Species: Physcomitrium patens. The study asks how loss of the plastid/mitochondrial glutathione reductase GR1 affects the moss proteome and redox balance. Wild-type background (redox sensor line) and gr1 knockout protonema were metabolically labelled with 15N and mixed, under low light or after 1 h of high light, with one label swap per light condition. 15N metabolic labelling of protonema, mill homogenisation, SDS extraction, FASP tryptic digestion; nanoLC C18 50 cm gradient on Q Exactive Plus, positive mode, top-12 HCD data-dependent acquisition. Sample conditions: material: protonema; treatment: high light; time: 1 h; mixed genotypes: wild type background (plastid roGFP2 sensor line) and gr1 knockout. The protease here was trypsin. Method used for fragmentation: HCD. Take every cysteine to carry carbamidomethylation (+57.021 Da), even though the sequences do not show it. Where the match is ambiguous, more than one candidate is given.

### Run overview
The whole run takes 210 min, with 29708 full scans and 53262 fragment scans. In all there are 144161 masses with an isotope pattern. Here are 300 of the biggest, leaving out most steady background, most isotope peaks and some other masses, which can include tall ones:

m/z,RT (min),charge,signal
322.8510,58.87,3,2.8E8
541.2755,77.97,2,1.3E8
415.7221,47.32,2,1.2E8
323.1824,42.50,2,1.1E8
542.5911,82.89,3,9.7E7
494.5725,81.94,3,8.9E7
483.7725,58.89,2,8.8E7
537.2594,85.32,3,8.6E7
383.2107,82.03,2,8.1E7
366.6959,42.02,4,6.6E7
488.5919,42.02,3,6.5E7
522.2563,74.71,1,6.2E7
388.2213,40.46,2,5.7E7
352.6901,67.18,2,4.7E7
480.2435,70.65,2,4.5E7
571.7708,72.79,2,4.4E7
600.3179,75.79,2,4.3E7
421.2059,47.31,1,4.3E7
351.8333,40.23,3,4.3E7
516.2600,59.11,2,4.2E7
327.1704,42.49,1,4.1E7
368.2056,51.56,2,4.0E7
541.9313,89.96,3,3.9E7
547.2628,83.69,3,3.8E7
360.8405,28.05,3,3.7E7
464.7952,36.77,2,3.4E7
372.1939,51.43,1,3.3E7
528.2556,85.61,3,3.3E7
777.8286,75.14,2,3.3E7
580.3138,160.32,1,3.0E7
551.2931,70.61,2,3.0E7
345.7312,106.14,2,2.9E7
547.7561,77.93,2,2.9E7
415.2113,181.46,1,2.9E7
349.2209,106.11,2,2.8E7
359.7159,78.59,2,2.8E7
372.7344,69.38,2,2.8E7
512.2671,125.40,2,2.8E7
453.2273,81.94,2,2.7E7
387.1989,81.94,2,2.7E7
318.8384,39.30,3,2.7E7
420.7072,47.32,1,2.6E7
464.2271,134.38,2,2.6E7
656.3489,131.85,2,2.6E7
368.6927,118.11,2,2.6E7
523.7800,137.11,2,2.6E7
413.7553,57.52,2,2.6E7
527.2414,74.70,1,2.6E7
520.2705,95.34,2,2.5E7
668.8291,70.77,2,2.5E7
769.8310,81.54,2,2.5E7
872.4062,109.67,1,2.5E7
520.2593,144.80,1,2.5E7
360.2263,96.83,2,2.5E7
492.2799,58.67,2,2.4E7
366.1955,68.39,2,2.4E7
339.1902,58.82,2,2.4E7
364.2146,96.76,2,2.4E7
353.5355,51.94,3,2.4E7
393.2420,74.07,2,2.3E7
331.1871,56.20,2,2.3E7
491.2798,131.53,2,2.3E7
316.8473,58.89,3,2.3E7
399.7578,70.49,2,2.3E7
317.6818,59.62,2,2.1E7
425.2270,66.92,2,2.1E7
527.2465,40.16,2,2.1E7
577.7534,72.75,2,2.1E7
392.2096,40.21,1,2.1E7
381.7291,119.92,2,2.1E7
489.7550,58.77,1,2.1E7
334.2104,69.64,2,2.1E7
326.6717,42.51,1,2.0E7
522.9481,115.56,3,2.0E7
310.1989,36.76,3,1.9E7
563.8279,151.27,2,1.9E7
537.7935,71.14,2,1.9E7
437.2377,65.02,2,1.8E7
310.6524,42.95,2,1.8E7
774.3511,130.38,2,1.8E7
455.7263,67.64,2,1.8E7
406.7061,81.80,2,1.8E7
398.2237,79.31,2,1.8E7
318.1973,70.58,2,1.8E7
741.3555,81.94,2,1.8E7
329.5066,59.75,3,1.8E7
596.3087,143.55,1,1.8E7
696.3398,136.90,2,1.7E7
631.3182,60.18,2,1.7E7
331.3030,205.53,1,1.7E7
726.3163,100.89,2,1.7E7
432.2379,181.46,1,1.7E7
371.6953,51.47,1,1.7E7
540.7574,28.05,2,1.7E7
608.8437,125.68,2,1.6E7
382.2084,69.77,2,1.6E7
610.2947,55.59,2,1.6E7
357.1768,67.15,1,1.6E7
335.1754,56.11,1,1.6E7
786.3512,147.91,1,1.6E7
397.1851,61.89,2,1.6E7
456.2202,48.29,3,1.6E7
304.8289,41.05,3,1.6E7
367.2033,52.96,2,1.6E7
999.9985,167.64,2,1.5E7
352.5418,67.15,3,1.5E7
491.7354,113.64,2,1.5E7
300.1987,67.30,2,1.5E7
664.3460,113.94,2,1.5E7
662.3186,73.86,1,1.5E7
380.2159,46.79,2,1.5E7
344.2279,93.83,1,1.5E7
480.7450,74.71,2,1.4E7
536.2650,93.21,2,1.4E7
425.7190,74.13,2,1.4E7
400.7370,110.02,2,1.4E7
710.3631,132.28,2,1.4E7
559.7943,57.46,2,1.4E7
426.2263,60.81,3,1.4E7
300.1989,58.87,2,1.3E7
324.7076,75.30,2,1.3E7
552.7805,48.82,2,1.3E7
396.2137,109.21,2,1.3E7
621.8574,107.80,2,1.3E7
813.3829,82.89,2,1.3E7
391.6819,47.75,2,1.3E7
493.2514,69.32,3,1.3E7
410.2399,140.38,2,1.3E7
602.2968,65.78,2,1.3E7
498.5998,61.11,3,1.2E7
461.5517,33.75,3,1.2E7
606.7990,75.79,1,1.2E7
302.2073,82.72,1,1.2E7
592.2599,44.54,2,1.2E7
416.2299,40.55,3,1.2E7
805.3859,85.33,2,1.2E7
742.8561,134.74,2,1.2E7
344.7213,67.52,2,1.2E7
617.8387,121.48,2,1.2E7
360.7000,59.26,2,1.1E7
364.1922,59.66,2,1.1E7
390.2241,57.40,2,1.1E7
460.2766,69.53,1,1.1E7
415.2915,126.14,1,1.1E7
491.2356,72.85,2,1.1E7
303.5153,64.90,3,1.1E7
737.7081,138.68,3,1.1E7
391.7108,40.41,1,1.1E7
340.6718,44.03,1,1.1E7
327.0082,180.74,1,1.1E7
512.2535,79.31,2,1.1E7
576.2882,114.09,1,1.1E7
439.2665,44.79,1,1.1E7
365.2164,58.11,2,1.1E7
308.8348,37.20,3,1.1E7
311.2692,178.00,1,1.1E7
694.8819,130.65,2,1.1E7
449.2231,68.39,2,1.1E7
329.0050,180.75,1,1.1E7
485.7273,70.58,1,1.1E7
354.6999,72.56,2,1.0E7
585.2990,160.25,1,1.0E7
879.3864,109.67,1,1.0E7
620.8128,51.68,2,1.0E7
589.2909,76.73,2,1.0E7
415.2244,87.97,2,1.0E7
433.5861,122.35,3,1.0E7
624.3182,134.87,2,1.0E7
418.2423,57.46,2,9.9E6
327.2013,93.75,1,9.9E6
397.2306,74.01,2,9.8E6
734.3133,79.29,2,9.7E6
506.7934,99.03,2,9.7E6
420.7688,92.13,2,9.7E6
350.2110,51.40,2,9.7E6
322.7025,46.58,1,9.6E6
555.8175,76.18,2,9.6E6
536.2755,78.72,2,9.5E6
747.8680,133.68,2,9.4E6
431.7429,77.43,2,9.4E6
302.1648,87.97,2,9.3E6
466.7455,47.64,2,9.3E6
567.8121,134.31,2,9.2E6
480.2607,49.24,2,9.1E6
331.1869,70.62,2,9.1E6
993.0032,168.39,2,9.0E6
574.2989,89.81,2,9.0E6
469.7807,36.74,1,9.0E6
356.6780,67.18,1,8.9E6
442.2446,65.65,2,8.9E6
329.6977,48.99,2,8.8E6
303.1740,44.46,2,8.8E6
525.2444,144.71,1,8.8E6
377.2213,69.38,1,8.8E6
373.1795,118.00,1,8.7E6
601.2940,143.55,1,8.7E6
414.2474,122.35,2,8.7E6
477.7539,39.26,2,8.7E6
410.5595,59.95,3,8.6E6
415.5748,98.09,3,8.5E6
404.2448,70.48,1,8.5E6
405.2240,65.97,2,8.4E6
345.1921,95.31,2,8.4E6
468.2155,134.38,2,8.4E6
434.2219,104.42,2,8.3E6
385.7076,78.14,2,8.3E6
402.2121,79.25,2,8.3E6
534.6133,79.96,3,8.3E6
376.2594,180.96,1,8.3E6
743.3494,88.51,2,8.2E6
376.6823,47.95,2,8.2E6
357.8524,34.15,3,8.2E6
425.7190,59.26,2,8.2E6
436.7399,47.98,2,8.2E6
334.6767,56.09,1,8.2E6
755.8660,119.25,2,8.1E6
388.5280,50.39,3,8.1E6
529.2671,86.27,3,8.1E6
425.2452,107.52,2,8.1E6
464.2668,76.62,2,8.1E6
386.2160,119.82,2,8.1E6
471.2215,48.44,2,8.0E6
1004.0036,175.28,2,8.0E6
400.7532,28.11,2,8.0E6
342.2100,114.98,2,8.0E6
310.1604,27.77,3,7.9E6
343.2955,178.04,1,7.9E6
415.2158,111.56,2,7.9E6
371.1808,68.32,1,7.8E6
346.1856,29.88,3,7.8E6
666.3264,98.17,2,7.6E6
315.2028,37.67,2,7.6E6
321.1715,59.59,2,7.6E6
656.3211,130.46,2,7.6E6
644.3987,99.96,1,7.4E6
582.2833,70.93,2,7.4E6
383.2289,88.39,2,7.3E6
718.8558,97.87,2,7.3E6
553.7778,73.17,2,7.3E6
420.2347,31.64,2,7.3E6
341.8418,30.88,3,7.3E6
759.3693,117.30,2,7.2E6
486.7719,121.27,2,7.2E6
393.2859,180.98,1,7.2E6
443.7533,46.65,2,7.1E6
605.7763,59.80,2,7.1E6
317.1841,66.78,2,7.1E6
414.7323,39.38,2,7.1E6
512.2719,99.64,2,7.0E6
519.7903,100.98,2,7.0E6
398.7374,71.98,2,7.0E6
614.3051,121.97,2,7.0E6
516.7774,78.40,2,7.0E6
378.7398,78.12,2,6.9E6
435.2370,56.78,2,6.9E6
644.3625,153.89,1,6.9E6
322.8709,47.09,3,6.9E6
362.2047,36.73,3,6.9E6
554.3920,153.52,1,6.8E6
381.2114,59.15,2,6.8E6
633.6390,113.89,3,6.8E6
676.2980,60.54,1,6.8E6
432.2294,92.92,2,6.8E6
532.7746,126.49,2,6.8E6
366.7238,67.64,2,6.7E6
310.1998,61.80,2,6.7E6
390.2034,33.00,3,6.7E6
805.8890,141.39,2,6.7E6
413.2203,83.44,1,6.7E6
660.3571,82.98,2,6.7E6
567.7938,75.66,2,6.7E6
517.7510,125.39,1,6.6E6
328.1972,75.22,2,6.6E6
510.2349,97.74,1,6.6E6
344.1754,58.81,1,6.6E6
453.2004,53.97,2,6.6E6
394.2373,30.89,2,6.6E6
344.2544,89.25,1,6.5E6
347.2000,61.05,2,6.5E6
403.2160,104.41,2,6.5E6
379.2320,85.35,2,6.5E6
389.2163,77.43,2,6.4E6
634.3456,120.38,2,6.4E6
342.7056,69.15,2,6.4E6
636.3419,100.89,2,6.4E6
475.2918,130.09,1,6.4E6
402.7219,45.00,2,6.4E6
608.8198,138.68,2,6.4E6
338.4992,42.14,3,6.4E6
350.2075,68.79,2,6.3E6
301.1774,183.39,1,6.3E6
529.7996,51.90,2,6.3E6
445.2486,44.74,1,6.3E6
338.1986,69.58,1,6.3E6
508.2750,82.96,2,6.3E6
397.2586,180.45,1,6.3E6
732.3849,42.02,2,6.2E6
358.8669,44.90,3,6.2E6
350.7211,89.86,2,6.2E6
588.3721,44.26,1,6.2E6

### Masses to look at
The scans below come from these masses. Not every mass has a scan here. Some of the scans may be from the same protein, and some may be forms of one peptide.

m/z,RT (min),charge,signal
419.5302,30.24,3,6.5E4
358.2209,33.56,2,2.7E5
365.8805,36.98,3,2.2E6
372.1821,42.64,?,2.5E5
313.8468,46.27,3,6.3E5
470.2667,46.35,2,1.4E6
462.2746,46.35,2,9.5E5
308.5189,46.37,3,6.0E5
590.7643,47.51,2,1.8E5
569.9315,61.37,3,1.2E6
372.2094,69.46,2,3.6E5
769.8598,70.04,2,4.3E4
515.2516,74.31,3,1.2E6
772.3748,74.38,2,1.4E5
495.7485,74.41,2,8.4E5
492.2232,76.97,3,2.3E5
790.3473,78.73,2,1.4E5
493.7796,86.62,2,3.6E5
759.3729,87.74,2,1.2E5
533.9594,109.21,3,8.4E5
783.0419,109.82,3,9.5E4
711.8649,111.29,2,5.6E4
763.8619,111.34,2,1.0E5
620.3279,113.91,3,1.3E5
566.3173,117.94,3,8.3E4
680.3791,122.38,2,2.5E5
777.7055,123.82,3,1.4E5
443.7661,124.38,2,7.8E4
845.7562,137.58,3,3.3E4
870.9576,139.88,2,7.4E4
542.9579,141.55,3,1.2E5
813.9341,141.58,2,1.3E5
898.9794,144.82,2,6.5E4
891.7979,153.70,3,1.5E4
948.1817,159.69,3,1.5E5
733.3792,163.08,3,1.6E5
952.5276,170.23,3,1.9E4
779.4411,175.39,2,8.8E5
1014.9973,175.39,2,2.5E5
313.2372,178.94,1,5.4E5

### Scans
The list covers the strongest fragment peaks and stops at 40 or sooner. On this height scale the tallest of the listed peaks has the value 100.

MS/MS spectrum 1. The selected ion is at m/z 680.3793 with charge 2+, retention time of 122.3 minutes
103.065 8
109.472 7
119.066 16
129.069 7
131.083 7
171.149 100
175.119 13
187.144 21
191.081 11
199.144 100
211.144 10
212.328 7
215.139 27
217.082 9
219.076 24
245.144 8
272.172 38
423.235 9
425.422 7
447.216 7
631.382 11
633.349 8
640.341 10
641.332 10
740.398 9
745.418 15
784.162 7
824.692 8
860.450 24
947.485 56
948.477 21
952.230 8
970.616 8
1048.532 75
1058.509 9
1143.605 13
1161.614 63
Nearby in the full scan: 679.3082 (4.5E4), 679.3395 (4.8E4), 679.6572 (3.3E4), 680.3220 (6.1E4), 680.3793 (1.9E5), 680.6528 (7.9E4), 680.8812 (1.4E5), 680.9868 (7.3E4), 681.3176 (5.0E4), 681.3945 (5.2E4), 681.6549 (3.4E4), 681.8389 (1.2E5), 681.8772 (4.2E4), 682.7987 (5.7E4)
Rank 1: VVLTSDNTELLR
Est. probability: 99%
Other contenders: nothing close
Identified fragments: y1+ +R (175.119) | y5+ (631.382) | y6+ +N (745.418) | y7+ +D (860.450) | y8+ +S (947.485) | y9+ +T (1048.532) | y10+ +L (1161.614) | b2+ +VV (199.144) | y10-H2O+ (1143.605) | a2+ (171.149) | internal-LT-CO (187.144) | internal-LT (215.139)

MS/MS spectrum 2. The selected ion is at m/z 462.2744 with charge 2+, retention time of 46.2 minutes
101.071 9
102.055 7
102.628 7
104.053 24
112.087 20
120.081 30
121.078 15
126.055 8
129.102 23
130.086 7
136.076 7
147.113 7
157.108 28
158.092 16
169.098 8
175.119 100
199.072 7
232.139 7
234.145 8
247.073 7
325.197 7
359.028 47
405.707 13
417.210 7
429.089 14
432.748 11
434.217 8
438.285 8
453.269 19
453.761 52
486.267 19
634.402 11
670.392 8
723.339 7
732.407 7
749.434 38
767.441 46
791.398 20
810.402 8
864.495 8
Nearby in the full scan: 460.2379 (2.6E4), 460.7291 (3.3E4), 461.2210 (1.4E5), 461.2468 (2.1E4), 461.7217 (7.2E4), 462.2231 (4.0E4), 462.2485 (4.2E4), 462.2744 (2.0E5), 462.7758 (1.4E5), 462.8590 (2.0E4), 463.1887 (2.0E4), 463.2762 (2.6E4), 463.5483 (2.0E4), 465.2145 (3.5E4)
Rank 1: RPAIPVDR
Est. probability: 99%
Other contenders: nothing close
Identified fragments: y1+ +R (175.119) | y4+ +PVD (486.267) | y6+ +AI (670.392) | y7+ +P (767.441) | b3+ +RPA (325.197) | b4+ +I (438.285) | b6+ +PV (634.402) | b7+ +D (749.434) | y1-H2O+ (157.108) | y1-NH3+ (158.092) | b7-NH3+ (732.407) | prec-H2O++ (453.269) | prec-NH3++ (453.761) | internal-PA (169.098) | imm(R-NH3) (112.087)

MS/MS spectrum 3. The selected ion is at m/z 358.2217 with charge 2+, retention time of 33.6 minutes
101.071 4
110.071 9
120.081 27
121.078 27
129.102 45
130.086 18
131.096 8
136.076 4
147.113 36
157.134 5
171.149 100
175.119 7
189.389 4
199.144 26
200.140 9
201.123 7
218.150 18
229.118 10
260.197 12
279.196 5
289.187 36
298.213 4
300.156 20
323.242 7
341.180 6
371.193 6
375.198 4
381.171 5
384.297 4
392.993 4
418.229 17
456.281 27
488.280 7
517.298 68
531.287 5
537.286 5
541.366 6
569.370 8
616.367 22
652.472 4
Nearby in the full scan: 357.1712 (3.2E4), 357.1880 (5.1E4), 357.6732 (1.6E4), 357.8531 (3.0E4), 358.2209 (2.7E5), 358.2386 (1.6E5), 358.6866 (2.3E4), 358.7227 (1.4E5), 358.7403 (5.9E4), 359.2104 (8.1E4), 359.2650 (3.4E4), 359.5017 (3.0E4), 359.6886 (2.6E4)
Rank 1: VVVEAAK
Est. probability: 99%
Other contenders: nothing close
Identified fragments: y1+ +K (147.113) | y2+ +A (218.150) | y3+ +A (289.187) | y4+ +E (418.229) | y5+ +V (517.298) | y6+ +V (616.367) | b2+ +VV (199.144) | b3+ +V (298.213) | y1-H2O+ (129.102) | y1-NH3+ (130.086) | y2-H2O+ (200.140) | y2-NH3+ (201.123) | a2+ (171.149) | internal-VE (229.118) | internal-VEA (300.156) | internal-VEAA (371.193)

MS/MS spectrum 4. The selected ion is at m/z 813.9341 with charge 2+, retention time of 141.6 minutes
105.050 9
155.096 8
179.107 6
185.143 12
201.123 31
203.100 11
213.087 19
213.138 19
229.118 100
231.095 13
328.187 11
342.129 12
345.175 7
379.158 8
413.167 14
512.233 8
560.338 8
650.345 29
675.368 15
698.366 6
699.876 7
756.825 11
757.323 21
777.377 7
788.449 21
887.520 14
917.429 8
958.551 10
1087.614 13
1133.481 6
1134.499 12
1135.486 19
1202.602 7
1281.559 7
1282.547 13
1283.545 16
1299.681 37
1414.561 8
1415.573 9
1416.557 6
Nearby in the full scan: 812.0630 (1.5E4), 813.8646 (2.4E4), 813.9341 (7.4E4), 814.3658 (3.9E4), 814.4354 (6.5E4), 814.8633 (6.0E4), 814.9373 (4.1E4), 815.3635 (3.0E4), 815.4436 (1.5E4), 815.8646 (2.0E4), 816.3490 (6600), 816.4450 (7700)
Rank 1: VEVPDEAVLDNTVVK
Est. probability: 99%
Other contenders: nothing close
Identified fragments: y5+ (560.338) | y6+ +D (675.368) | y7+ +L (788.449) | y8+ +V (887.520) | y9+ +A (958.551) | y10+ +E (1087.614) | y12+ +PD (1299.681) | y12++ (650.345) | y13++ +V (699.876) | b2+ +VE (229.118) | b3+ +V (328.187) | a2+ (201.123) | internal-PD (213.087) | internal-PDE (342.129) | internal-PDEA (413.167) | internal-PDEAV (512.233)

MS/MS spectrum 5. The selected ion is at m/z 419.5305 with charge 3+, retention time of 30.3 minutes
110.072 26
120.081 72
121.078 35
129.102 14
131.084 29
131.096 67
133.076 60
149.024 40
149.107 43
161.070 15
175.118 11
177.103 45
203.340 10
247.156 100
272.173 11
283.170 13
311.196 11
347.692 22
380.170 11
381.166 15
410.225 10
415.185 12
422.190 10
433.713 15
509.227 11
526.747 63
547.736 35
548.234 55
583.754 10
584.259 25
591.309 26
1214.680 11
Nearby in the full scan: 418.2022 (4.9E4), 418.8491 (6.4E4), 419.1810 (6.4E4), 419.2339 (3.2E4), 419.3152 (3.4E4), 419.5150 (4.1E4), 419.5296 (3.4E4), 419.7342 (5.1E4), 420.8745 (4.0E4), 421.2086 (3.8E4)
Rank 1: GFGEGDEHRPR
Est. probability: 95%
Other contenders: nothing close
Identified fragments: y1+ +R (175.118) | y2+ +P (272.173) | y4++ +HR (283.170) | y5++ +E (347.692) | y7++ +GD (433.713) | y9++ +GE (526.747) | a2+ (177.103) | imm(H) (110.072) | imm(F) (120.081)

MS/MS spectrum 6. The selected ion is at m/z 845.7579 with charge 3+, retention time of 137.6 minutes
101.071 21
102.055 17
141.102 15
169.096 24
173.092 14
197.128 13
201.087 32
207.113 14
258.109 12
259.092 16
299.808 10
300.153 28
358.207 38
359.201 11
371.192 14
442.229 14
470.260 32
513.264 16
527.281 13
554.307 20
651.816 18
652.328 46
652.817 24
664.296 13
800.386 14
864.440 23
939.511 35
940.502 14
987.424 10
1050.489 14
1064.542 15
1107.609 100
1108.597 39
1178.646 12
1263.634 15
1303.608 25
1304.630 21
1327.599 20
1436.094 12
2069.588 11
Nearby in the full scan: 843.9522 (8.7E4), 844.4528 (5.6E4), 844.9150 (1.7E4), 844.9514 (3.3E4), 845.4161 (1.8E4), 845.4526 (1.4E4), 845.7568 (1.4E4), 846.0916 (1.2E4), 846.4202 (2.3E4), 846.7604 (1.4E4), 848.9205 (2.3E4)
Rank 1: AEVAAASAEVEEEAAPAPVAEVEAPK
Est. probability: 90%
Other contenders: nothing close
Identified fragments: y9+ (939.511) | y9++ (470.260) | y11+ +PA (1107.609) | y11++ (554.307) | y12+ +A (1178.646) | b2+ +AE (201.087) | b3+ +V (300.153) | b4+ +A (371.192) | b5+ +A (442.229) | b6+ +A (513.264) | b9+ +SAE (800.386) | a2+ (173.092) | imm(E) (102.055)

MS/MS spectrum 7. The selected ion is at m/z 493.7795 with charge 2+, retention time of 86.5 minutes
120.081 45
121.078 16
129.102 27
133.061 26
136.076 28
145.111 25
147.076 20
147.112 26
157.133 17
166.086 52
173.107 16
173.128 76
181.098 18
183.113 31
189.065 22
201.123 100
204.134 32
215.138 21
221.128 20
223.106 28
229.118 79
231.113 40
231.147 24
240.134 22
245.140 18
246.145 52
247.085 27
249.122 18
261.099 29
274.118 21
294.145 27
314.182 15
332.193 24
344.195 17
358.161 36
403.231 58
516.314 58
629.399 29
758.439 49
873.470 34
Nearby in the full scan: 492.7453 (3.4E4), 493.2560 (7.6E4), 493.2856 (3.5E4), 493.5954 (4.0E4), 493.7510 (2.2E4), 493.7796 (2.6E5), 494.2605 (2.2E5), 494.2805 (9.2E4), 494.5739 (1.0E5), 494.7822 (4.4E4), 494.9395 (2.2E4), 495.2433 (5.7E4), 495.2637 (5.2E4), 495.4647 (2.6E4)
Rank 1: LDELLAQGK
Est. probability: 50%
Other contenders: LDELIAQGK (prob. 50%)
Identified fragments for the first candidate: y1+ +K (147.112) | y2+ +G (204.134) | y3+ +Q (332.193) | y4+ +A (403.231) | y5+ +L (516.314) | y6+ +L (629.399) | y7+ +E (758.439) | y8+ +D (873.470) | b2+ +LD (229.118) | b3+ +E (358.161) | y1-H2O+ (129.102) | y3-H2O+ (314.182) | a2+ (201.123)

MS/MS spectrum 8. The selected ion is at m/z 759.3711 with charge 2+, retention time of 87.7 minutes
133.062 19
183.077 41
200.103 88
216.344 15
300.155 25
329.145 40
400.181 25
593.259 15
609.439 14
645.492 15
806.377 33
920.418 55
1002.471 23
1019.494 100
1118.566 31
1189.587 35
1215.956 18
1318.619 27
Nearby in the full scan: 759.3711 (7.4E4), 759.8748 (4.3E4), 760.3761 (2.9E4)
Rank 1: AQEAVVNGRPFSEN
Est. probability: 99%
Other contenders: nothing close
Identified fragments: y1+ +N (133.062) | y5+ (593.259) | y7+ +GR (806.377) | y8+ +N (920.418) | y9+ +V (1019.494) | y10+ +V (1118.566) | y11+ +A (1189.587) | y12+ +E (1318.619) | b2+ +AQ (200.103) | b3+ +E (329.145) | b4+ +A (400.181) | y9-NH3+ (1002.471) | b2-NH3+ (183.077) | internal-EAV (300.155)

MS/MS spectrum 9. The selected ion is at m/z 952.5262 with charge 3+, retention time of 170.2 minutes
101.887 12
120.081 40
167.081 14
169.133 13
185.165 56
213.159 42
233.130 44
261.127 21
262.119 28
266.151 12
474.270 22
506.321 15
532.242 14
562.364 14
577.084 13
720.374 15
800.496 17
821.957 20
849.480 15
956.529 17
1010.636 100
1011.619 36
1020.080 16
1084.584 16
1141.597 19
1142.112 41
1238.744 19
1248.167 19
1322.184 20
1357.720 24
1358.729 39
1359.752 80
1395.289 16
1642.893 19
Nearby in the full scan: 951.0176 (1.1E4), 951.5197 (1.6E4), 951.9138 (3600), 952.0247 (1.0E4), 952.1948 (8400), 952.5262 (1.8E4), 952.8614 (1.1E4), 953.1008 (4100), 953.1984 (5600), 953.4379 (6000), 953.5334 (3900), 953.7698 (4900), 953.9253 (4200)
Rank 1: VLFNVNEQLTTEDIDIPLTTVRPVK picked at isotope +1
Est. probability: 85%
Other contenders: nothing close
Identified fragments: y7+ (800.496) | y9+ +PL (1010.636) | y10++ +I (562.364) | y11+ +D (1238.744) | y18++ (1020.080) | y19++ +E (1084.584) | y22++ +NVN (1248.167) | b2+ +VL (213.159) | b4+ +FN (474.270) | a2+ (185.165) | internal-FN (262.119) | imm(F) (120.081)

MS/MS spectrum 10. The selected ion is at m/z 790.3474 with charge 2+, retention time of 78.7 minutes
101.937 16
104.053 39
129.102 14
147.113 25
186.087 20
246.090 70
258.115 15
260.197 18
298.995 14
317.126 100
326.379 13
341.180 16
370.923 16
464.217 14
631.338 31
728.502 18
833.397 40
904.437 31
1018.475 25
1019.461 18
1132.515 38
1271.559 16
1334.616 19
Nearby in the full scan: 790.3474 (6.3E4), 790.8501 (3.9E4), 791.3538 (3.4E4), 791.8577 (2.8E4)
Rank 1: MNAMNNASDNAADLK
Est. probability: 99%
Other contenders: nothing close
Identified fragments: y1+ +K (147.113) | y2+ +L (260.197) | y6+ (631.338) | y8+ +SD (833.397) | y9+ +A (904.437) | y10+ +N (1018.475) | y11+ +N (1132.515) | y13+ +AM (1334.616) | b2+ +MN (246.090) | b3+ +A (317.126) | y1-H2O+ (129.102) | internal-NA (186.087) | imm(M) (104.053)

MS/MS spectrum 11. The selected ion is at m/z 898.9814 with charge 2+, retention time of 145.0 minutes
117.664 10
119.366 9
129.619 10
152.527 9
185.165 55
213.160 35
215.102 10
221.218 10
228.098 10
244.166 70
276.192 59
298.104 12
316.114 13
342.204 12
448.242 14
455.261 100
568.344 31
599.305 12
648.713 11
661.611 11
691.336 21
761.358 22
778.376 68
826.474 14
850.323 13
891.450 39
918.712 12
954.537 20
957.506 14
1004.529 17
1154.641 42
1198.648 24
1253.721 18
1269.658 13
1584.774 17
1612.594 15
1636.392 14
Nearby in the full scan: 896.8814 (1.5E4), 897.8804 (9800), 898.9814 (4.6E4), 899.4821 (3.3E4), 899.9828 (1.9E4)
Rank 1: LVEADALQM[+15.9949]EIIPNPK
Est. probability: 90%
Other contenders: nothing close
Identified fragments: y2+ +PK (244.166) | y4+ +PN (455.261) | y5+ +I (568.344) | y8+ +M[+15.9949]EI (957.506) | y10+ +LQ (1198.648) | b2+ +LV (213.160) | b3+ +E (342.204) | b6+ +ADA (599.305) | a2+ (185.165) | internal-EAD-H2O (298.104) | internal-EAD (316.114)

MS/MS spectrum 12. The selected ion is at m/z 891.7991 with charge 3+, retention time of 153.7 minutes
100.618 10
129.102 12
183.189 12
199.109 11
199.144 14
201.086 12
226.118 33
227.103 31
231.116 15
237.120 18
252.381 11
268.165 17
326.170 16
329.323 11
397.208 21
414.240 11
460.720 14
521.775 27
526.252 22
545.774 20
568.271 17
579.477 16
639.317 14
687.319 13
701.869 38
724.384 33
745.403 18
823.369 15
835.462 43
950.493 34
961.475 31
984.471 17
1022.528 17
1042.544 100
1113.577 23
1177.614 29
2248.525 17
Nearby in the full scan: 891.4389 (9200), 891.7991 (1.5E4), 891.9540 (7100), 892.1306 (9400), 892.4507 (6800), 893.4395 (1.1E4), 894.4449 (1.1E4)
Rank 1: VVPEVAEPEAPVAEAAAPEAAVAEEVK picked at isotope +1
Est. probability: 60%
Other contenders: nothing close
Identified fragments: y7+ (745.403) | y10+ +PEA (1042.544) | y10++ (521.775) | y11+ +A (1113.577) | b2+ +VV (199.144) | b7+ (724.384) | b9+ +PE (950.493) | y1-H2O+ (129.102) | internal-APV (268.165) | internal-VPE (326.170) | internal-PEVA (397.208) | internal-PEVAE (526.252)

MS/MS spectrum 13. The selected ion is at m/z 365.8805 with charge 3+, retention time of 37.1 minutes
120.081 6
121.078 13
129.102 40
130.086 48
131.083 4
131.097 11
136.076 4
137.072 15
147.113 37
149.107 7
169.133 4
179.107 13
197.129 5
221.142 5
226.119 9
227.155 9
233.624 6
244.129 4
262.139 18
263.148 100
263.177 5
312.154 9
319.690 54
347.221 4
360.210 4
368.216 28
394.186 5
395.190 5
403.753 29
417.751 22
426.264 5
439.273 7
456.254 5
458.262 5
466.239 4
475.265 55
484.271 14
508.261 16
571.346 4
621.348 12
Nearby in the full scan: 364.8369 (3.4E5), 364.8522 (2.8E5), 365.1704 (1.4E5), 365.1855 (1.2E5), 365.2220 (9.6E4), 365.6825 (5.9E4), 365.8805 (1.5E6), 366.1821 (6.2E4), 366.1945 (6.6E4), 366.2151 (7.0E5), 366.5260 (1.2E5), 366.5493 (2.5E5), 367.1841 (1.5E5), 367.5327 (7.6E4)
Rank 1: RRPDIPVDK
Est. probability: 99%
Other contenders: nothing close
Identified fragments: y1+ +K (147.113) | y2+ +D (262.139) | y4+ +PV (458.262) | y5+ +I (571.346) | b4++ (263.148) | b5++ +I (319.690) | b6++ +P (368.216) | b7++ +V (417.751) | b8++ +D (475.265) | y1-H2O+ (129.102) | y1-NH3+ (130.086) | y2-H2O+ (244.129) | b4-NH3+ (508.261) | b5-NH3+ (621.348) | internal-PV-CO (169.133) | internal-PV (197.129) | internal-PVD (312.154)

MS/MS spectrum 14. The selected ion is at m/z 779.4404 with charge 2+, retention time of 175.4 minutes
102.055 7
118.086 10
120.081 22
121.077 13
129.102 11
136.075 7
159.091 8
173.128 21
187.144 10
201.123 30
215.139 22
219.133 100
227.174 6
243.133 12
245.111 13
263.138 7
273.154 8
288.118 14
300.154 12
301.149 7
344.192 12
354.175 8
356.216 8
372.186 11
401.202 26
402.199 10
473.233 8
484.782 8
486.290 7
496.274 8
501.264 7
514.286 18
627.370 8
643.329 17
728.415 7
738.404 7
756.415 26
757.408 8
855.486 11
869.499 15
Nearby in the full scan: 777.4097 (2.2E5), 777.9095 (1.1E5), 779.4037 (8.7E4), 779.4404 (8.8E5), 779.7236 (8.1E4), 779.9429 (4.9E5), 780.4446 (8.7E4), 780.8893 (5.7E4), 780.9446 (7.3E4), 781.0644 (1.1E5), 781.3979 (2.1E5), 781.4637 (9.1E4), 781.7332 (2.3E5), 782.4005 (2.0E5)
Rank 1: ITGEILEIVAGSGVTV
Est. probability: 99%
Other contenders: nothing close
Identified fragments: y1+ +V (118.086) | y2+ +T (219.133) | b2+ +IT (215.139) | b4+ +GE (401.202) | b5+ +I (514.286) | b6+ +L (627.370) | b7+ +E (756.415) | b8+ +I (869.499) | y2-H2O+ (201.123) | y6-H2O+ (501.264) | b5-H2O+ (496.274) | b7-H2O+ (738.404) | a2+ (187.144) | a5+ (486.290) | a7+ (728.415) | internal-IL (227.174) | internal-EI (243.133) | internal-TGE (288.118) | internal-GEI (300.154) | internal-GSGV (301.149) | internal-EIL (356.216) | imm(E) (102.055)

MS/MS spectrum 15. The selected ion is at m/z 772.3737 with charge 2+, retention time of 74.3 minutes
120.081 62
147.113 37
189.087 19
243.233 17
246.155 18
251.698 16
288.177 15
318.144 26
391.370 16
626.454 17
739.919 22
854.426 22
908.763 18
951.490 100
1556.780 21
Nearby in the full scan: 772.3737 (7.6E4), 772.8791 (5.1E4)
Rank 1: STFEQPHVEGDAVK
Est. probability: 90%
Other contenders: nothing close
Identified fragments: y1+ +K (147.113) | y8+ (854.426) | y9+ +P (951.490) | b2+ +ST (189.087) | b3-H2O+ (318.144) | imm(F) (120.081)

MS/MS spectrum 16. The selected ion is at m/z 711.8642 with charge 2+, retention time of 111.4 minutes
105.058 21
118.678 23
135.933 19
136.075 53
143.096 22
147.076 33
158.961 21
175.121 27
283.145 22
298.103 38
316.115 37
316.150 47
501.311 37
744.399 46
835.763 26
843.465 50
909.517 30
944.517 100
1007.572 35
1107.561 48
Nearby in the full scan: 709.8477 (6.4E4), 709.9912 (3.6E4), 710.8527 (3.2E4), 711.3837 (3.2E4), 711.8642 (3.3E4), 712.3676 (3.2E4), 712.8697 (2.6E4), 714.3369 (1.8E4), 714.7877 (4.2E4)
Rank 1: SDLYTVQDGAVVR
Est. probability: 99%
Other contenders: nothing close
Identified fragments: y1+ +R (175.121) | y5+ (501.311) | y7+ +QD (744.399) | y8+ +V (843.465) | y9+ +T (944.517) | y10+ +Y (1107.561) | b3+ +SDL (316.150) | imm(Y) (136.075)

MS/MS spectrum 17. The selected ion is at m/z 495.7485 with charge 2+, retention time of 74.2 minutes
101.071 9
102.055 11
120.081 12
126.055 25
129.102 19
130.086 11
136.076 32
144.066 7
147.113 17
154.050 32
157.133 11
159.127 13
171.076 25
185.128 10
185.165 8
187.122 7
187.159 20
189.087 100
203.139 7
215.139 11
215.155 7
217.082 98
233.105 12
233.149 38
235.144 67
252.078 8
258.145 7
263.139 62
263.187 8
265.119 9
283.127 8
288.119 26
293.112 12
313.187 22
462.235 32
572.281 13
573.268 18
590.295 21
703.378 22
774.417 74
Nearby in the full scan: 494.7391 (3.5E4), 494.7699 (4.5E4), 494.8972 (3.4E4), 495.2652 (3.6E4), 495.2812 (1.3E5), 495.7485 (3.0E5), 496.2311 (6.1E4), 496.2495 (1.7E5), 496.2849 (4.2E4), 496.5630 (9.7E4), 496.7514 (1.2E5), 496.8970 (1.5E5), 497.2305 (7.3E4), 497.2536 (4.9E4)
Rank 1: SEAIQWEK
Est. probability: 99%
Other contenders: nothing close
Identified fragments: y1+ +K (147.113) | y3+ +WE (462.235) | y4+ +Q (590.295) | y5+ +I (703.378) | y6+ +A (774.417) | b2+ +SE (217.082) | b3+ +A (288.119) | y1-H2O+ (129.102) | y1-NH3+ (130.086) | y2-H2O+ (258.145) | y4-H2O+ (572.281) | y4-NH3+ (573.268) | a2+ (189.087) | internal-AI-CO (157.133) | internal-AI (185.128) | internal-AIQ (313.187) | imm(Q) (101.071) | imm(E) (102.055)

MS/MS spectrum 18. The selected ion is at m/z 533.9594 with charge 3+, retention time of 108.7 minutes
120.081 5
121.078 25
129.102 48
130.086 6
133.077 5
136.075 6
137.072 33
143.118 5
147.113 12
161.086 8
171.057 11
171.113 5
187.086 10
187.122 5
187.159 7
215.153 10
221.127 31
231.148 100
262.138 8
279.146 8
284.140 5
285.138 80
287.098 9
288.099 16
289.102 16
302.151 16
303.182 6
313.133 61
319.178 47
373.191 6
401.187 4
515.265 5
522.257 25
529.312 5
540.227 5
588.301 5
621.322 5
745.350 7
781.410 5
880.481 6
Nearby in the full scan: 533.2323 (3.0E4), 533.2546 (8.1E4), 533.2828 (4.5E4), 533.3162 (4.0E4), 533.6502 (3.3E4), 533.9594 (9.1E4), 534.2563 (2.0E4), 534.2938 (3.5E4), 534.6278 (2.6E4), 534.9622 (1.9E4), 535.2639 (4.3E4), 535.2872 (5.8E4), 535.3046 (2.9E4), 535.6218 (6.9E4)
Rank 1: IKPPTDEVVVPYDK
Est. probability: 90%
Other contenders: nothing close
Identified fragments: y1+ +K (147.113) | y2+ +D (262.138) | y4+ +PY (522.257) | y5+ +V (621.322) | b7+ (781.410) | b8+ +V (880.481) | y1-H2O+ (129.102) | y1-NH3+ (130.086) | imm(Y) (136.075)

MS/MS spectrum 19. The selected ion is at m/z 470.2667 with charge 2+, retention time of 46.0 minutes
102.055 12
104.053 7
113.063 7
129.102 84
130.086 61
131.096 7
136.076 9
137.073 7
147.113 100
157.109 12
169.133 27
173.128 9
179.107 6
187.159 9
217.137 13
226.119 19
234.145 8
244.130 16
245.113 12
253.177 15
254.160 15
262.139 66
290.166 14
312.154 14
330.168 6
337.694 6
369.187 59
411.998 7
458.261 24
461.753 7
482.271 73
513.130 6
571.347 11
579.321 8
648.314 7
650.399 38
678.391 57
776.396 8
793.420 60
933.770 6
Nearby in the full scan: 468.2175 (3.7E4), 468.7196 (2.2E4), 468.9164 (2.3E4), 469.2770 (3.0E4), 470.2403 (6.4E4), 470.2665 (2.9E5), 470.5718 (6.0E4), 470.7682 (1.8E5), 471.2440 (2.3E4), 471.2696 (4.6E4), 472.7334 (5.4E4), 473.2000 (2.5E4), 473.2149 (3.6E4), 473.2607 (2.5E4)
Relative to scan 13, this peptide measures about 156.10 Da lighter. Shared peaks include that scan's y1+, y2+, y4+ and y5+. Shifted by that mass, divided by the ion's charge: scan 13's b6++ to 290.166 (b5++ here).
Rank 1: RPDIPVDK
Est. probability: 99%
Other contenders: nothing close
Identified fragments: y1+ +K (147.113) | y2+ +D (262.139) | y4+ +PV (458.261) | y5+ +I (571.347) | b2+ +RP (254.160) | b3+ +D (369.187) | b4+ +I (482.271) | b5+ +P (579.321) | b5++ (290.166) | b6+ +V (678.391) | b7+ +D (793.420) | y1-H2O+ (129.102) | y1-NH3+ (130.086) | y2-H2O+ (244.130) | y2-NH3+ (245.113) | b7-NH3+ (776.396) | a6+ (650.399) | prec-NH3++ (461.753) | internal-PVD (312.154)

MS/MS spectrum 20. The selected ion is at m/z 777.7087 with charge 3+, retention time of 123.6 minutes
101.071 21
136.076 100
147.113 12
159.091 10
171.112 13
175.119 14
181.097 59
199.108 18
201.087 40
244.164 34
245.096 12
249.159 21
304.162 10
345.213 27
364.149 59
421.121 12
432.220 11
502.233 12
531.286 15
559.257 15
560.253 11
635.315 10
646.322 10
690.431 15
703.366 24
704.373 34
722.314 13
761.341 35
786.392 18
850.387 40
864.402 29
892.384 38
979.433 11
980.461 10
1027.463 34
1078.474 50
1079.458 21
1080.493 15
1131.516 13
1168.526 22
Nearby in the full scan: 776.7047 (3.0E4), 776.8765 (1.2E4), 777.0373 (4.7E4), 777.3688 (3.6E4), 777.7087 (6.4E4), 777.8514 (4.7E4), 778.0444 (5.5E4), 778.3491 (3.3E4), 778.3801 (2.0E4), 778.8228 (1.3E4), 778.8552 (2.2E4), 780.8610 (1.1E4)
Rank 1: ILNHLVENQNEYCMEVTPK
Est. probability: 90%
Other contenders: nothing close
Identified fragments: y1+ +K (147.113) | y2+ +P (244.164) | y3+ +T (345.213) | y6+ +MEV (704.373) | y7+ +C (864.402) | y8+ +Y (1027.463) | b6+ (690.431) | b9++ +ENQ (531.286) | internal-CME (421.121) | imm(Q) (101.071) | imm(Y) (136.076)

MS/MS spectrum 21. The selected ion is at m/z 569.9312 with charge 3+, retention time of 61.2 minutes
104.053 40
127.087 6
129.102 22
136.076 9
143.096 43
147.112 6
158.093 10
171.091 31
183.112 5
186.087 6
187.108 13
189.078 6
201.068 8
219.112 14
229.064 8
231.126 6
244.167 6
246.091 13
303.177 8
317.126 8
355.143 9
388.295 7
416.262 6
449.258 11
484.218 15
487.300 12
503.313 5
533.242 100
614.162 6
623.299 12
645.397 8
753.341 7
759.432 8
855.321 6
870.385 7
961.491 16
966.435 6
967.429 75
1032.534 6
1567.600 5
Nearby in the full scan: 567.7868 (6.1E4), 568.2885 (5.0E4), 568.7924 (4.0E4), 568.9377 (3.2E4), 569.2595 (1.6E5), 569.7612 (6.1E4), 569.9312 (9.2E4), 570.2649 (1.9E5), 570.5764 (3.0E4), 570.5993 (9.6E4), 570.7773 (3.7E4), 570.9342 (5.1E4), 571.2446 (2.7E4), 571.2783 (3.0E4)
Against scan 10, the neutral mass is about 128.09 Da heavier. The peaks in common include that scan's b2+, b3+ and y1+. Shifted by that mass: that scan's y2+ to 388.295 (y3+ here), y6+ to 759.432 (y7+ here), y8+ to 961.491 (y9+ here), y9+ to 1032.534 (y10+ here).
Rank 1: MNAMNNASDNAADLKK
Est. probability: 99%
Other contenders: nothing close
Identified fragments: y1+ +K (147.112) | y3+ +LK (388.295) | y4+ +D (503.313) | y6+ +AA (645.397) | y7+ +N (759.432) | y9+ +SD (961.491) | y10+ +A (1032.534) | b2+ +MN (246.091) | b3+ +A (317.126) | y1-H2O+ (129.102) | b2-NH3+ (229.064) | imm(M) (104.053)

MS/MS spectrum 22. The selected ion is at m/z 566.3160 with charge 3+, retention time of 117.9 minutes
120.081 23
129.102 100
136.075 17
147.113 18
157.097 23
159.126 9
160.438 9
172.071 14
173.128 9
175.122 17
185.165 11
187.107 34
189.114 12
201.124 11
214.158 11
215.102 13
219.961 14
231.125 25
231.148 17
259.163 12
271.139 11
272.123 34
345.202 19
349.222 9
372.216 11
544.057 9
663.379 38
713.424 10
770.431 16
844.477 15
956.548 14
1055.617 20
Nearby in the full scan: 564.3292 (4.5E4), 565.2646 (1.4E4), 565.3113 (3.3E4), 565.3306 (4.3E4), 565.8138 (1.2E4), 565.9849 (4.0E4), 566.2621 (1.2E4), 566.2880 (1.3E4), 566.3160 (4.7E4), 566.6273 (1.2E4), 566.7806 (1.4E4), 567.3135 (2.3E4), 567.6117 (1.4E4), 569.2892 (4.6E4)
Rank 1: GVDVGNVVQVRPSLEK picked at isotope +1
Est. probability: 90%
Other contenders: nothing close
Identified fragments: y1+ +K (147.113) | y8+ (956.548) | y9+ +V (1055.617) | y12++ +GNV (663.379) | y14++ +DV (770.431) | b2+ +GV (157.097) | b3+ +D (272.123) | y3-NH3+ (372.216) | a2+ (129.102) | internal-GN (172.071) | internal-SL-CO (173.128) | internal-VD-CO (187.107) | internal-SL (201.124) | internal-VD (215.102) | internal-VGN (271.139)

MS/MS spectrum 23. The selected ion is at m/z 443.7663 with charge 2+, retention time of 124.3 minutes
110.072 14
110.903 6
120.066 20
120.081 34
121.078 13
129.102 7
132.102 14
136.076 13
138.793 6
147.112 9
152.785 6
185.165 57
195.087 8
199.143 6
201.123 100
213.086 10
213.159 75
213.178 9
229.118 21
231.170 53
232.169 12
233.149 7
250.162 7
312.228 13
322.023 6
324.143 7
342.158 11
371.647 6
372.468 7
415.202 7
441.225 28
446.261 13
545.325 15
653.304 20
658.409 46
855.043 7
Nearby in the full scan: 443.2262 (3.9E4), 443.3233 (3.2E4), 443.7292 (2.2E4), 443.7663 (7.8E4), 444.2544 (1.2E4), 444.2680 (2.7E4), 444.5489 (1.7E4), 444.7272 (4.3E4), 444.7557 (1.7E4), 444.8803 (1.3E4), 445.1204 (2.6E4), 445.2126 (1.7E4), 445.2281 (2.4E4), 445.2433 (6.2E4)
Rank 1: DILVEGLK
Est. probability: 75%
Other contenders: nothing close
Identified fragments: y1+ +K (147.112) | y4+ +EGL (446.261) | y5+ +V (545.325) | y6+ +L (658.409) | b2+ +DI (229.118) | y1-H2O+ (129.102) | a2+ (201.123)

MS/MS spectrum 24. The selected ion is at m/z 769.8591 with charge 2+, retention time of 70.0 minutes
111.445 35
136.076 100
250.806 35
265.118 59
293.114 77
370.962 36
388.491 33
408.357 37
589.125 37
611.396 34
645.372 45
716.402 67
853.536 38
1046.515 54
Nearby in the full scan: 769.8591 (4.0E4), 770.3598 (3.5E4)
Rank 1: YEEASNEATLAQGR
Est. probability: 90%
Other contenders: nothing close
Identified fragments: y6+ (645.372) | y7+ +A (716.402) | y10+ +SNE (1046.515) | b2+ +YE (293.114) | a2+ (265.118) | imm(Y) (136.076)

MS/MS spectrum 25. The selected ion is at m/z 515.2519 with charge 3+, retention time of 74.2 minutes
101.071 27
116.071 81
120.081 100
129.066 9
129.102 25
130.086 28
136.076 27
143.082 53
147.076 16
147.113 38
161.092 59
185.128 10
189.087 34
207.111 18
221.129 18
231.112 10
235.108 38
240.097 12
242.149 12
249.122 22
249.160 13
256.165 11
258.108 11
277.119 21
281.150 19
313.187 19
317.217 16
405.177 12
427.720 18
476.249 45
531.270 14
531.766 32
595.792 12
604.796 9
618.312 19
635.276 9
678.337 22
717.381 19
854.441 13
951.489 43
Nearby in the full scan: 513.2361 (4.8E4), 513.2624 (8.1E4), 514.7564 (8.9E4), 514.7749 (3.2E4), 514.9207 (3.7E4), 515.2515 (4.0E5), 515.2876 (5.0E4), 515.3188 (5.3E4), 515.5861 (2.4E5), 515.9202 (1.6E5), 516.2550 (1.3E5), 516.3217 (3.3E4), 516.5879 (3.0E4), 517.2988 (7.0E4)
The same neutral mass as scan 15, at another charge and at about the same time. Shared peaks include that scan's b2+, y1+, y8+ and y9+.
Rank 1: STFEQPHVEGDAVK
Est. probability: 99%
Other contenders: nothing close
Identified fragments: y1+ +K (147.113) | y3+ +AV (317.217) | y6+ +EGD (618.312) | y7+ +V (717.381) | y8+ +H (854.441) | y8++ (427.720) | y9+ +P (951.489) | y9++ (476.249) | y11++ +EQ (604.796) | y12++ +F (678.337) | b2+ +ST (189.087) | y1-H2O+ (129.102) | y1-NH3+ (130.086) | y10-H2O++ (531.270) | y10-NH3++ (531.766) | y11-H2O++ (595.792) | b7-H2O++ (405.177) | a2+ (161.092) | internal-TF-CO (221.129) | internal-TF-H2O (231.112) | internal-EQ-H2O (240.097) | internal-TF (249.122) | internal-EQ (258.108) | internal-FE (277.119) | internal-PHVEGD (635.276) | imm(Q) (101.071) | imm(F) (120.081)

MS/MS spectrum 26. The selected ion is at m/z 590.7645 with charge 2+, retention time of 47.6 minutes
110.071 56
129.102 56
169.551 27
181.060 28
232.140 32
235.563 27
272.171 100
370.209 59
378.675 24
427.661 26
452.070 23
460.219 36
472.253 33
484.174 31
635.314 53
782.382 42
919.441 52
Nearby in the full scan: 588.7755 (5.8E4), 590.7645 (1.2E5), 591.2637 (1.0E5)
Rank 1: NM[+15.9949]HFYAEPR
Est. probability: 99%
Other contenders: nothing close
Identified fragments: y2+ +PR (272.171) | y4+ +AE (472.253) | y5+ +Y (635.314) | y6+ +F (782.382) | y7+ +H (919.441) | y7++ (460.219) | imm(H) (110.071)

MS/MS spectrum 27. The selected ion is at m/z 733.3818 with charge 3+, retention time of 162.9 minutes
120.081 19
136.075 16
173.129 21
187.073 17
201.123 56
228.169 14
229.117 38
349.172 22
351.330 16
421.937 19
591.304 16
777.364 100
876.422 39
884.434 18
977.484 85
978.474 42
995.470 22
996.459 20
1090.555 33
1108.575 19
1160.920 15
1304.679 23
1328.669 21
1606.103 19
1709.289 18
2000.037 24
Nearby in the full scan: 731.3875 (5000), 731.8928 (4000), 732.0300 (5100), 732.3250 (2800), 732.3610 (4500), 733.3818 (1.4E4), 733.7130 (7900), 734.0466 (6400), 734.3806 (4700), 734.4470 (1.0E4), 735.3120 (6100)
Rank 1: DLVDAGHSVTILTVGEELSDK
Est. probability: 90%
Other contenders: nothing close
Identified fragments: y3+ +SDK (349.172) | y5+ +EL (591.304) | y7+ +GE (777.364) | y8+ +V (876.422) | y9+ +T (977.484) | y10+ +L (1090.555) | y12+ +TI (1304.679) | b2+ +DL (229.117) | b10+ (995.470) | b11+ +I (1108.575) | a2+ (201.123) | internal-DA (187.073)

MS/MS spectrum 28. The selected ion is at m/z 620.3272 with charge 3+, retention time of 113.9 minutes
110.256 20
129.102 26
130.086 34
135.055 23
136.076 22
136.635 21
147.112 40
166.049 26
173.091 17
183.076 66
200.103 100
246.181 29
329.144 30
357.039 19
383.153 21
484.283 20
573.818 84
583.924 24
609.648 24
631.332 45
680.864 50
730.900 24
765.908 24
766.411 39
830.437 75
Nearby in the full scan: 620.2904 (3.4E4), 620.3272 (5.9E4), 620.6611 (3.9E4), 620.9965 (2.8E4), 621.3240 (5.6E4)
Rank 1: AQEAVVN[+0.9840]GRPFSENLVK
Est. probability: 85%
Other contenders: nothing close
Identified fragments: y1+ +K (147.112) | y2+ +V (246.181) | y10++ (573.818) | y11++ +N[+0.9840] (631.332) | y12++ +V (680.864) | y15++ +EAV (830.437) | b2+ +AQ (200.103) | b3+ +E (329.144) | y1-H2O+ (129.102) | y1-NH3+ (130.086) | b2-NH3+ (183.076) | b4-NH3+ (383.153)

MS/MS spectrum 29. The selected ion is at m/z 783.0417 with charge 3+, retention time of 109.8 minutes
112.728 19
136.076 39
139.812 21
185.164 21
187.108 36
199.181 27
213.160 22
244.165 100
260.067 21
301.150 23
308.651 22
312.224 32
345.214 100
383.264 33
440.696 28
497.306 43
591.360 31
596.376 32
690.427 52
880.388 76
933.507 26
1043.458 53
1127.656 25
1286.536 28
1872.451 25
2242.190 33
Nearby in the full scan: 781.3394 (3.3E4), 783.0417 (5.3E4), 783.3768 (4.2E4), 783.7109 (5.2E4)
Compared with scan 20, the neutral mass is about 16.00 Da heavier. Recurring here: that scan's b6+, y2+ and y3+. Shifted by that mass: scan 20's y7+ to 880.388, y8+ to 1043.458.
Rank 1: ILNHLVENQNEYCM[+15.9949]EVTPK
Est. probability: 90%
Other contenders: nothing close
Identified fragments: y2+ +PK (244.165) | y3+ +T (345.214) | y7+ (880.388) | y7++ (440.696) | y8+ +Y (1043.458) | y10+ +NE (1286.536) | b5+ (591.360) | b6+ +V (690.427) | b8+ +EN (933.507) | a2+ (199.181) | internal-LV-CO (185.164) | internal-LV (213.160) | imm(Y) (136.076)

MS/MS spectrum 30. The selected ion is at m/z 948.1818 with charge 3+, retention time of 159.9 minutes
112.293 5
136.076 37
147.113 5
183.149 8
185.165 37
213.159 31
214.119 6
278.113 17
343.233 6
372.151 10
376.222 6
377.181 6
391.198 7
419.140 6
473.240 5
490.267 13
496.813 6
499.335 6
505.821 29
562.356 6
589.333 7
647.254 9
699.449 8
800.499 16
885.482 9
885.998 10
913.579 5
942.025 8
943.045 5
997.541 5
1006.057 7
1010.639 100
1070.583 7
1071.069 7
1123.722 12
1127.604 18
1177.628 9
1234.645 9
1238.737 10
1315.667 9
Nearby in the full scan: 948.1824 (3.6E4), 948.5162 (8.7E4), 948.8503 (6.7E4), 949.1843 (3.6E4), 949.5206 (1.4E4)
Rank 1: VLYNVNEQISTDDIDIPLTTVRPVK
Est. probability: 99%
Other contenders: nothing close
Identified fragments: y1+ +K (147.113) | y3+ +PV (343.233) | y4+ +R (499.335) | y6+ +TV (699.449) | y7+ +T (800.499) | y8+ +L (913.579) | y9+ +P (1010.639) | y9++ (505.821) | y10+ +I (1123.722) | y10++ (562.356) | y11+ +D (1238.737) | y16++ (885.482) | y17++ +I (942.025) | y18++ +Q (1006.057) | y19++ +E (1070.583) | y20++ +N (1127.604) | y23++ +YNV (1315.667) | b2+ +VL (213.159) | b3+ +Y (376.222) | b4+ +N (490.267) | b5+ +V (589.333) | y9-H2O++ (496.813) | y18-NH3++ (997.541) | b4-NH3+ (473.240) | a2+ (185.165) | internal-NV (214.119) | internal-YN (278.113) | internal-NEQ (372.151) | internal-YNV (377.181) | internal-LYN (391.198) | internal-STDD (419.140) | imm(Y) (136.076)

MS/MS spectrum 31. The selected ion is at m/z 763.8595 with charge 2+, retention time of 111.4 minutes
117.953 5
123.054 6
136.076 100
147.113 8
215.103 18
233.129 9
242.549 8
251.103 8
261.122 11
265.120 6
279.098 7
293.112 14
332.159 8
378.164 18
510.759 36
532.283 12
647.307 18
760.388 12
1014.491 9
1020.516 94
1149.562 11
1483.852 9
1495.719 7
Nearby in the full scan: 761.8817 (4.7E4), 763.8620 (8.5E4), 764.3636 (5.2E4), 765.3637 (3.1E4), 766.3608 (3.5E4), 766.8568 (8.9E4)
Rank 1: VDYEPYIDQQTR
Est. probability: 99%
Other contenders: nothing close
Identified fragments: y4+ (532.283) | y5+ +D (647.307) | y6+ +I (760.388) | y8+ +PY (1020.516) | y8++ (510.759) | y9+ +E (1149.562) | b2+ +VD (215.103) | b3+ +Y (378.164) | internal-PY-CO (233.129) | internal-DY-CO (251.103) | internal-PY (261.122) | internal-YE-CO (265.120) | internal-DY (279.098) | internal-YE (293.112) | imm(Y) (136.076)

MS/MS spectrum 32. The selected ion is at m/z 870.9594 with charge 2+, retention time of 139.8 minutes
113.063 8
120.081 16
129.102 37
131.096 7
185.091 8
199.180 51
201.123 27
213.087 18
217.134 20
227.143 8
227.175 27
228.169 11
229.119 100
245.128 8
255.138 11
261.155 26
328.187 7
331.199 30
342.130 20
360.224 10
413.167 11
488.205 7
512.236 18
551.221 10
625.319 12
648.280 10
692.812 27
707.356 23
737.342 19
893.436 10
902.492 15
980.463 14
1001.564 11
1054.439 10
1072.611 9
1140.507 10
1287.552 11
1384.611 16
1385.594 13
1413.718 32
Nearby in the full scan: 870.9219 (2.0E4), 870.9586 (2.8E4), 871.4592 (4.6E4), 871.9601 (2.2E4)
Against scan 4, this peptide measures about 114.05 Da heavier. Shared peaks include that scan's b2+ and b3+. Moved by the same mass, divided by the ion's charge: scan 4's y7+ to 902.492 (y8+ here), y8+ to 1001.564 (y9+ here), y9+ to 1072.611 (y10+ here), y12+ to 1413.718 (y13+ here), y12++ to 707.356 (y13++ here).
Rank 1: VEVPDEAVLDNTVVKN
Est. probability: 90%
Other contenders: nothing close
Identified fragments: y2+ +KN (261.155) | y3+ +V (360.224) | y8+ (902.492) | y9+ +V (1001.564) | y10+ +A (1072.611) | y13+ +PDE (1413.718) | y13++ (707.356) | b2+ +VE (229.119) | b3+ +V (328.187) | a2+ (201.123) | internal-PDE (342.130) | internal-PDEA (413.167) | internal-PDEAV (512.236) | internal-PDEAVL (625.319)

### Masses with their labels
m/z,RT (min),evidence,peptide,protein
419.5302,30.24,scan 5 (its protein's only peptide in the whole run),GFGEGDEHRPR,Hyaluronan/mRNA-binding protein domain-containing protein (A0A2K1L3P5) (rests on one peptide)
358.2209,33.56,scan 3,VVVEAAK,UTP--glucose-1-phosphate uridylyltransferase (A0A2K1L6A2)
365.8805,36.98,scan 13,RRPDIPVDK,F-ATPase gamma subunit (A0A2K1KM32)
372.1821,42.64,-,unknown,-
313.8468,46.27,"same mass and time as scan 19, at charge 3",RPDIPVDK,F-ATPase gamma subunit (A0A2K1KM32)
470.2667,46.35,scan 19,RPDIPVDK,F-ATPase gamma subunit (A0A2K1KM32)
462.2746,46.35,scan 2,RPAIPVDR,a variant or close relative of F-ATPase gamma subunit (A0A2K1KM32)
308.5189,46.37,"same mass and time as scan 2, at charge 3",RPAIPVDR,a variant or close relative of F-ATPase gamma subunit (A0A2K1KM32)
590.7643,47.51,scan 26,NM[+15.9949]HFYAEPR,NAD-dependent epimerase/dehydratase domain-containing protein (A0A7I4DCI4)
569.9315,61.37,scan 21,MNAMNNASDNAADLKK,F-ATPase gamma subunit (A0A2K1KM32)
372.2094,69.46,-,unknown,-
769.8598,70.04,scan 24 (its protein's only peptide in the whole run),YEEASNEATLAQGR,PSP proline-rich domain-containing protein (A0A7I4B8Y3) (rests on one peptide)
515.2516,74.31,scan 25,STFEQPHVEGDAVK,NAD-dependent epimerase/dehydratase domain-containing protein (A0A7I4DCI4)
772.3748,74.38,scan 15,STFEQPHVEGDAVK,NAD-dependent epimerase/dehydratase domain-containing protein (A0A7I4DCI4)
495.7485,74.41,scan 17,SEAIQWEK,UTP--glucose-1-phosphate uridylyltransferase (A0A2K1L6A2)
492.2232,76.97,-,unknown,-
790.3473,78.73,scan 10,MNAMNNASDNAADLK,F-ATPase gamma subunit (A0A2K1KM32)
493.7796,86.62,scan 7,LDELLAQGK (I or L uncertain),UTP--glucose-1-phosphate uridylyltransferase (A0A2K1L6A2)
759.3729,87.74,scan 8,AQEAVVNGRPFSEN,F-ATPase gamma subunit (A0A2K1KM32)
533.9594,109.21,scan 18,IKPPTDEVVVPYDK,UTP--glucose-1-phosphate uridylyltransferase (A0A2K1L6A2)
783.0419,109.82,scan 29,ILNHLVENQNEYCM[+15.9949]EVTPK,UTP--glucose-1-phosphate uridylyltransferase (A0A2K1L6A2)
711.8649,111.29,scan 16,SDLYTVQDGAVVR,UTP--glucose-1-phosphate uridylyltransferase (A0A2K1L6A2)
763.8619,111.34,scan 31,VDYEPYIDQQTR,chlB
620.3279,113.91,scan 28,AQEAVVN[+0.9840]GRPFSENLVK,F-ATPase gamma subunit (A0A2K1KM32)
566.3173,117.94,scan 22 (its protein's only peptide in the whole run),GVDVGNVVQVRPSLEK picked at isotope +1,Mce/MlaD domain-containing protein (A0A2K1JPR4) (rests on one peptide)
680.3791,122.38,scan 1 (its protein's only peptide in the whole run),VVLTSDNTELLR,Mce/MlaD domain-containing protein (A0A2K1JPR4) (rests on one peptide)
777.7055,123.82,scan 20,ILNHLVENQNEYCMEVTPK,UTP--glucose-1-phosphate uridylyltransferase (A0A2K1L6A2)
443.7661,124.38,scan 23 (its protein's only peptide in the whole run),DILVEGLK (uncertain),"Aminotransferase class I/classII large domain-containing protein (A0A2K1L8G4), if the peptide is right (rests on one peptide)"
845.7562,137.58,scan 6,AEVAAASAEVEEEAAPAPVAEVEAPK,Uncharacterized protein (A0A2K1IQN4)
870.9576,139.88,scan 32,VEVPDEAVLDNTVVKN,UTP--glucose-1-phosphate uridylyltransferase (A0A2K1L6A2)
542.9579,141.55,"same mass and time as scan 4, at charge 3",VEVPDEAVLDNTVVK,UTP--glucose-1-phosphate uridylyltransferase (A0A2K1L6A2)
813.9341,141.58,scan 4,VEVPDEAVLDNTVVK,UTP--glucose-1-phosphate uridylyltransferase (A0A2K1L6A2)
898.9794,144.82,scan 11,LVEADALQM[+15.9949]EIIPNPK,UTP--glucose-1-phosphate uridylyltransferase (A0A2K1L6A2)
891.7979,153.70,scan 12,VVPEVAEPEAPVAEAAAPEAAVAEEVK picked at isotope +1 (uncertain),"Uncharacterized protein (A0A2K1IQN4), if the peptide is right"
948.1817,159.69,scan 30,VLYNVNEQISTDDIDIPLTTVRPVK,F-ATPase gamma subunit (A0A2K1KM32)
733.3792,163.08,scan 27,DLVDAGHSVTILTVGEELSDK,NAD-dependent epimerase/dehydratase domain-containing protein (A0A7I4DCI4)
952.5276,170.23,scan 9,VLFNVNEQLTTEDIDIPLTTVRPVK picked at isotope +1,a variant or close relative of F-ATPase gamma subunit (A0A2K1KM32)
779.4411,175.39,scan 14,ITGEILEIVAGSGVTV,F-ATPase gamma subunit (A0A2K1KM32)
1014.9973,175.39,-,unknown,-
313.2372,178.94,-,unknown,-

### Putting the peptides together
- Scans 1 and 22: 2 peptides of Mce/MlaD domain-containing protein (LOC112289394, A0A2K1JPR4). These scans cover residues 203-218 and 378-389 of its 435 residues.
- Scans 2, 8, 9, 10, 13, 14, 19, 21, 28 and 30: 10 peptides of F-ATPase gamma subunit (LOC112281398, A0A2K1KM32) or of its close relatives.
- Scans 3, 4, 7, 11, 16, 17, 18, 20, 29 and 32: 9 peptides of UTP--glucose-1-phosphate uridylyltransferase (LOC112290168, A0A2K1L6A2). These scans cover residues 50-71, 214-222, 241-259, 316-331, 379-391, 449-455 and 459-474 of its 474 residues.
- Scans 15, 25, 26 and 27: 3 peptides of NAD-dependent epimerase/dehydratase domain-containing protein (LOC112280526, A0A7I4DCI4). These scans cover residues 106-126, 215-228 and 363-371 of its 425 residues.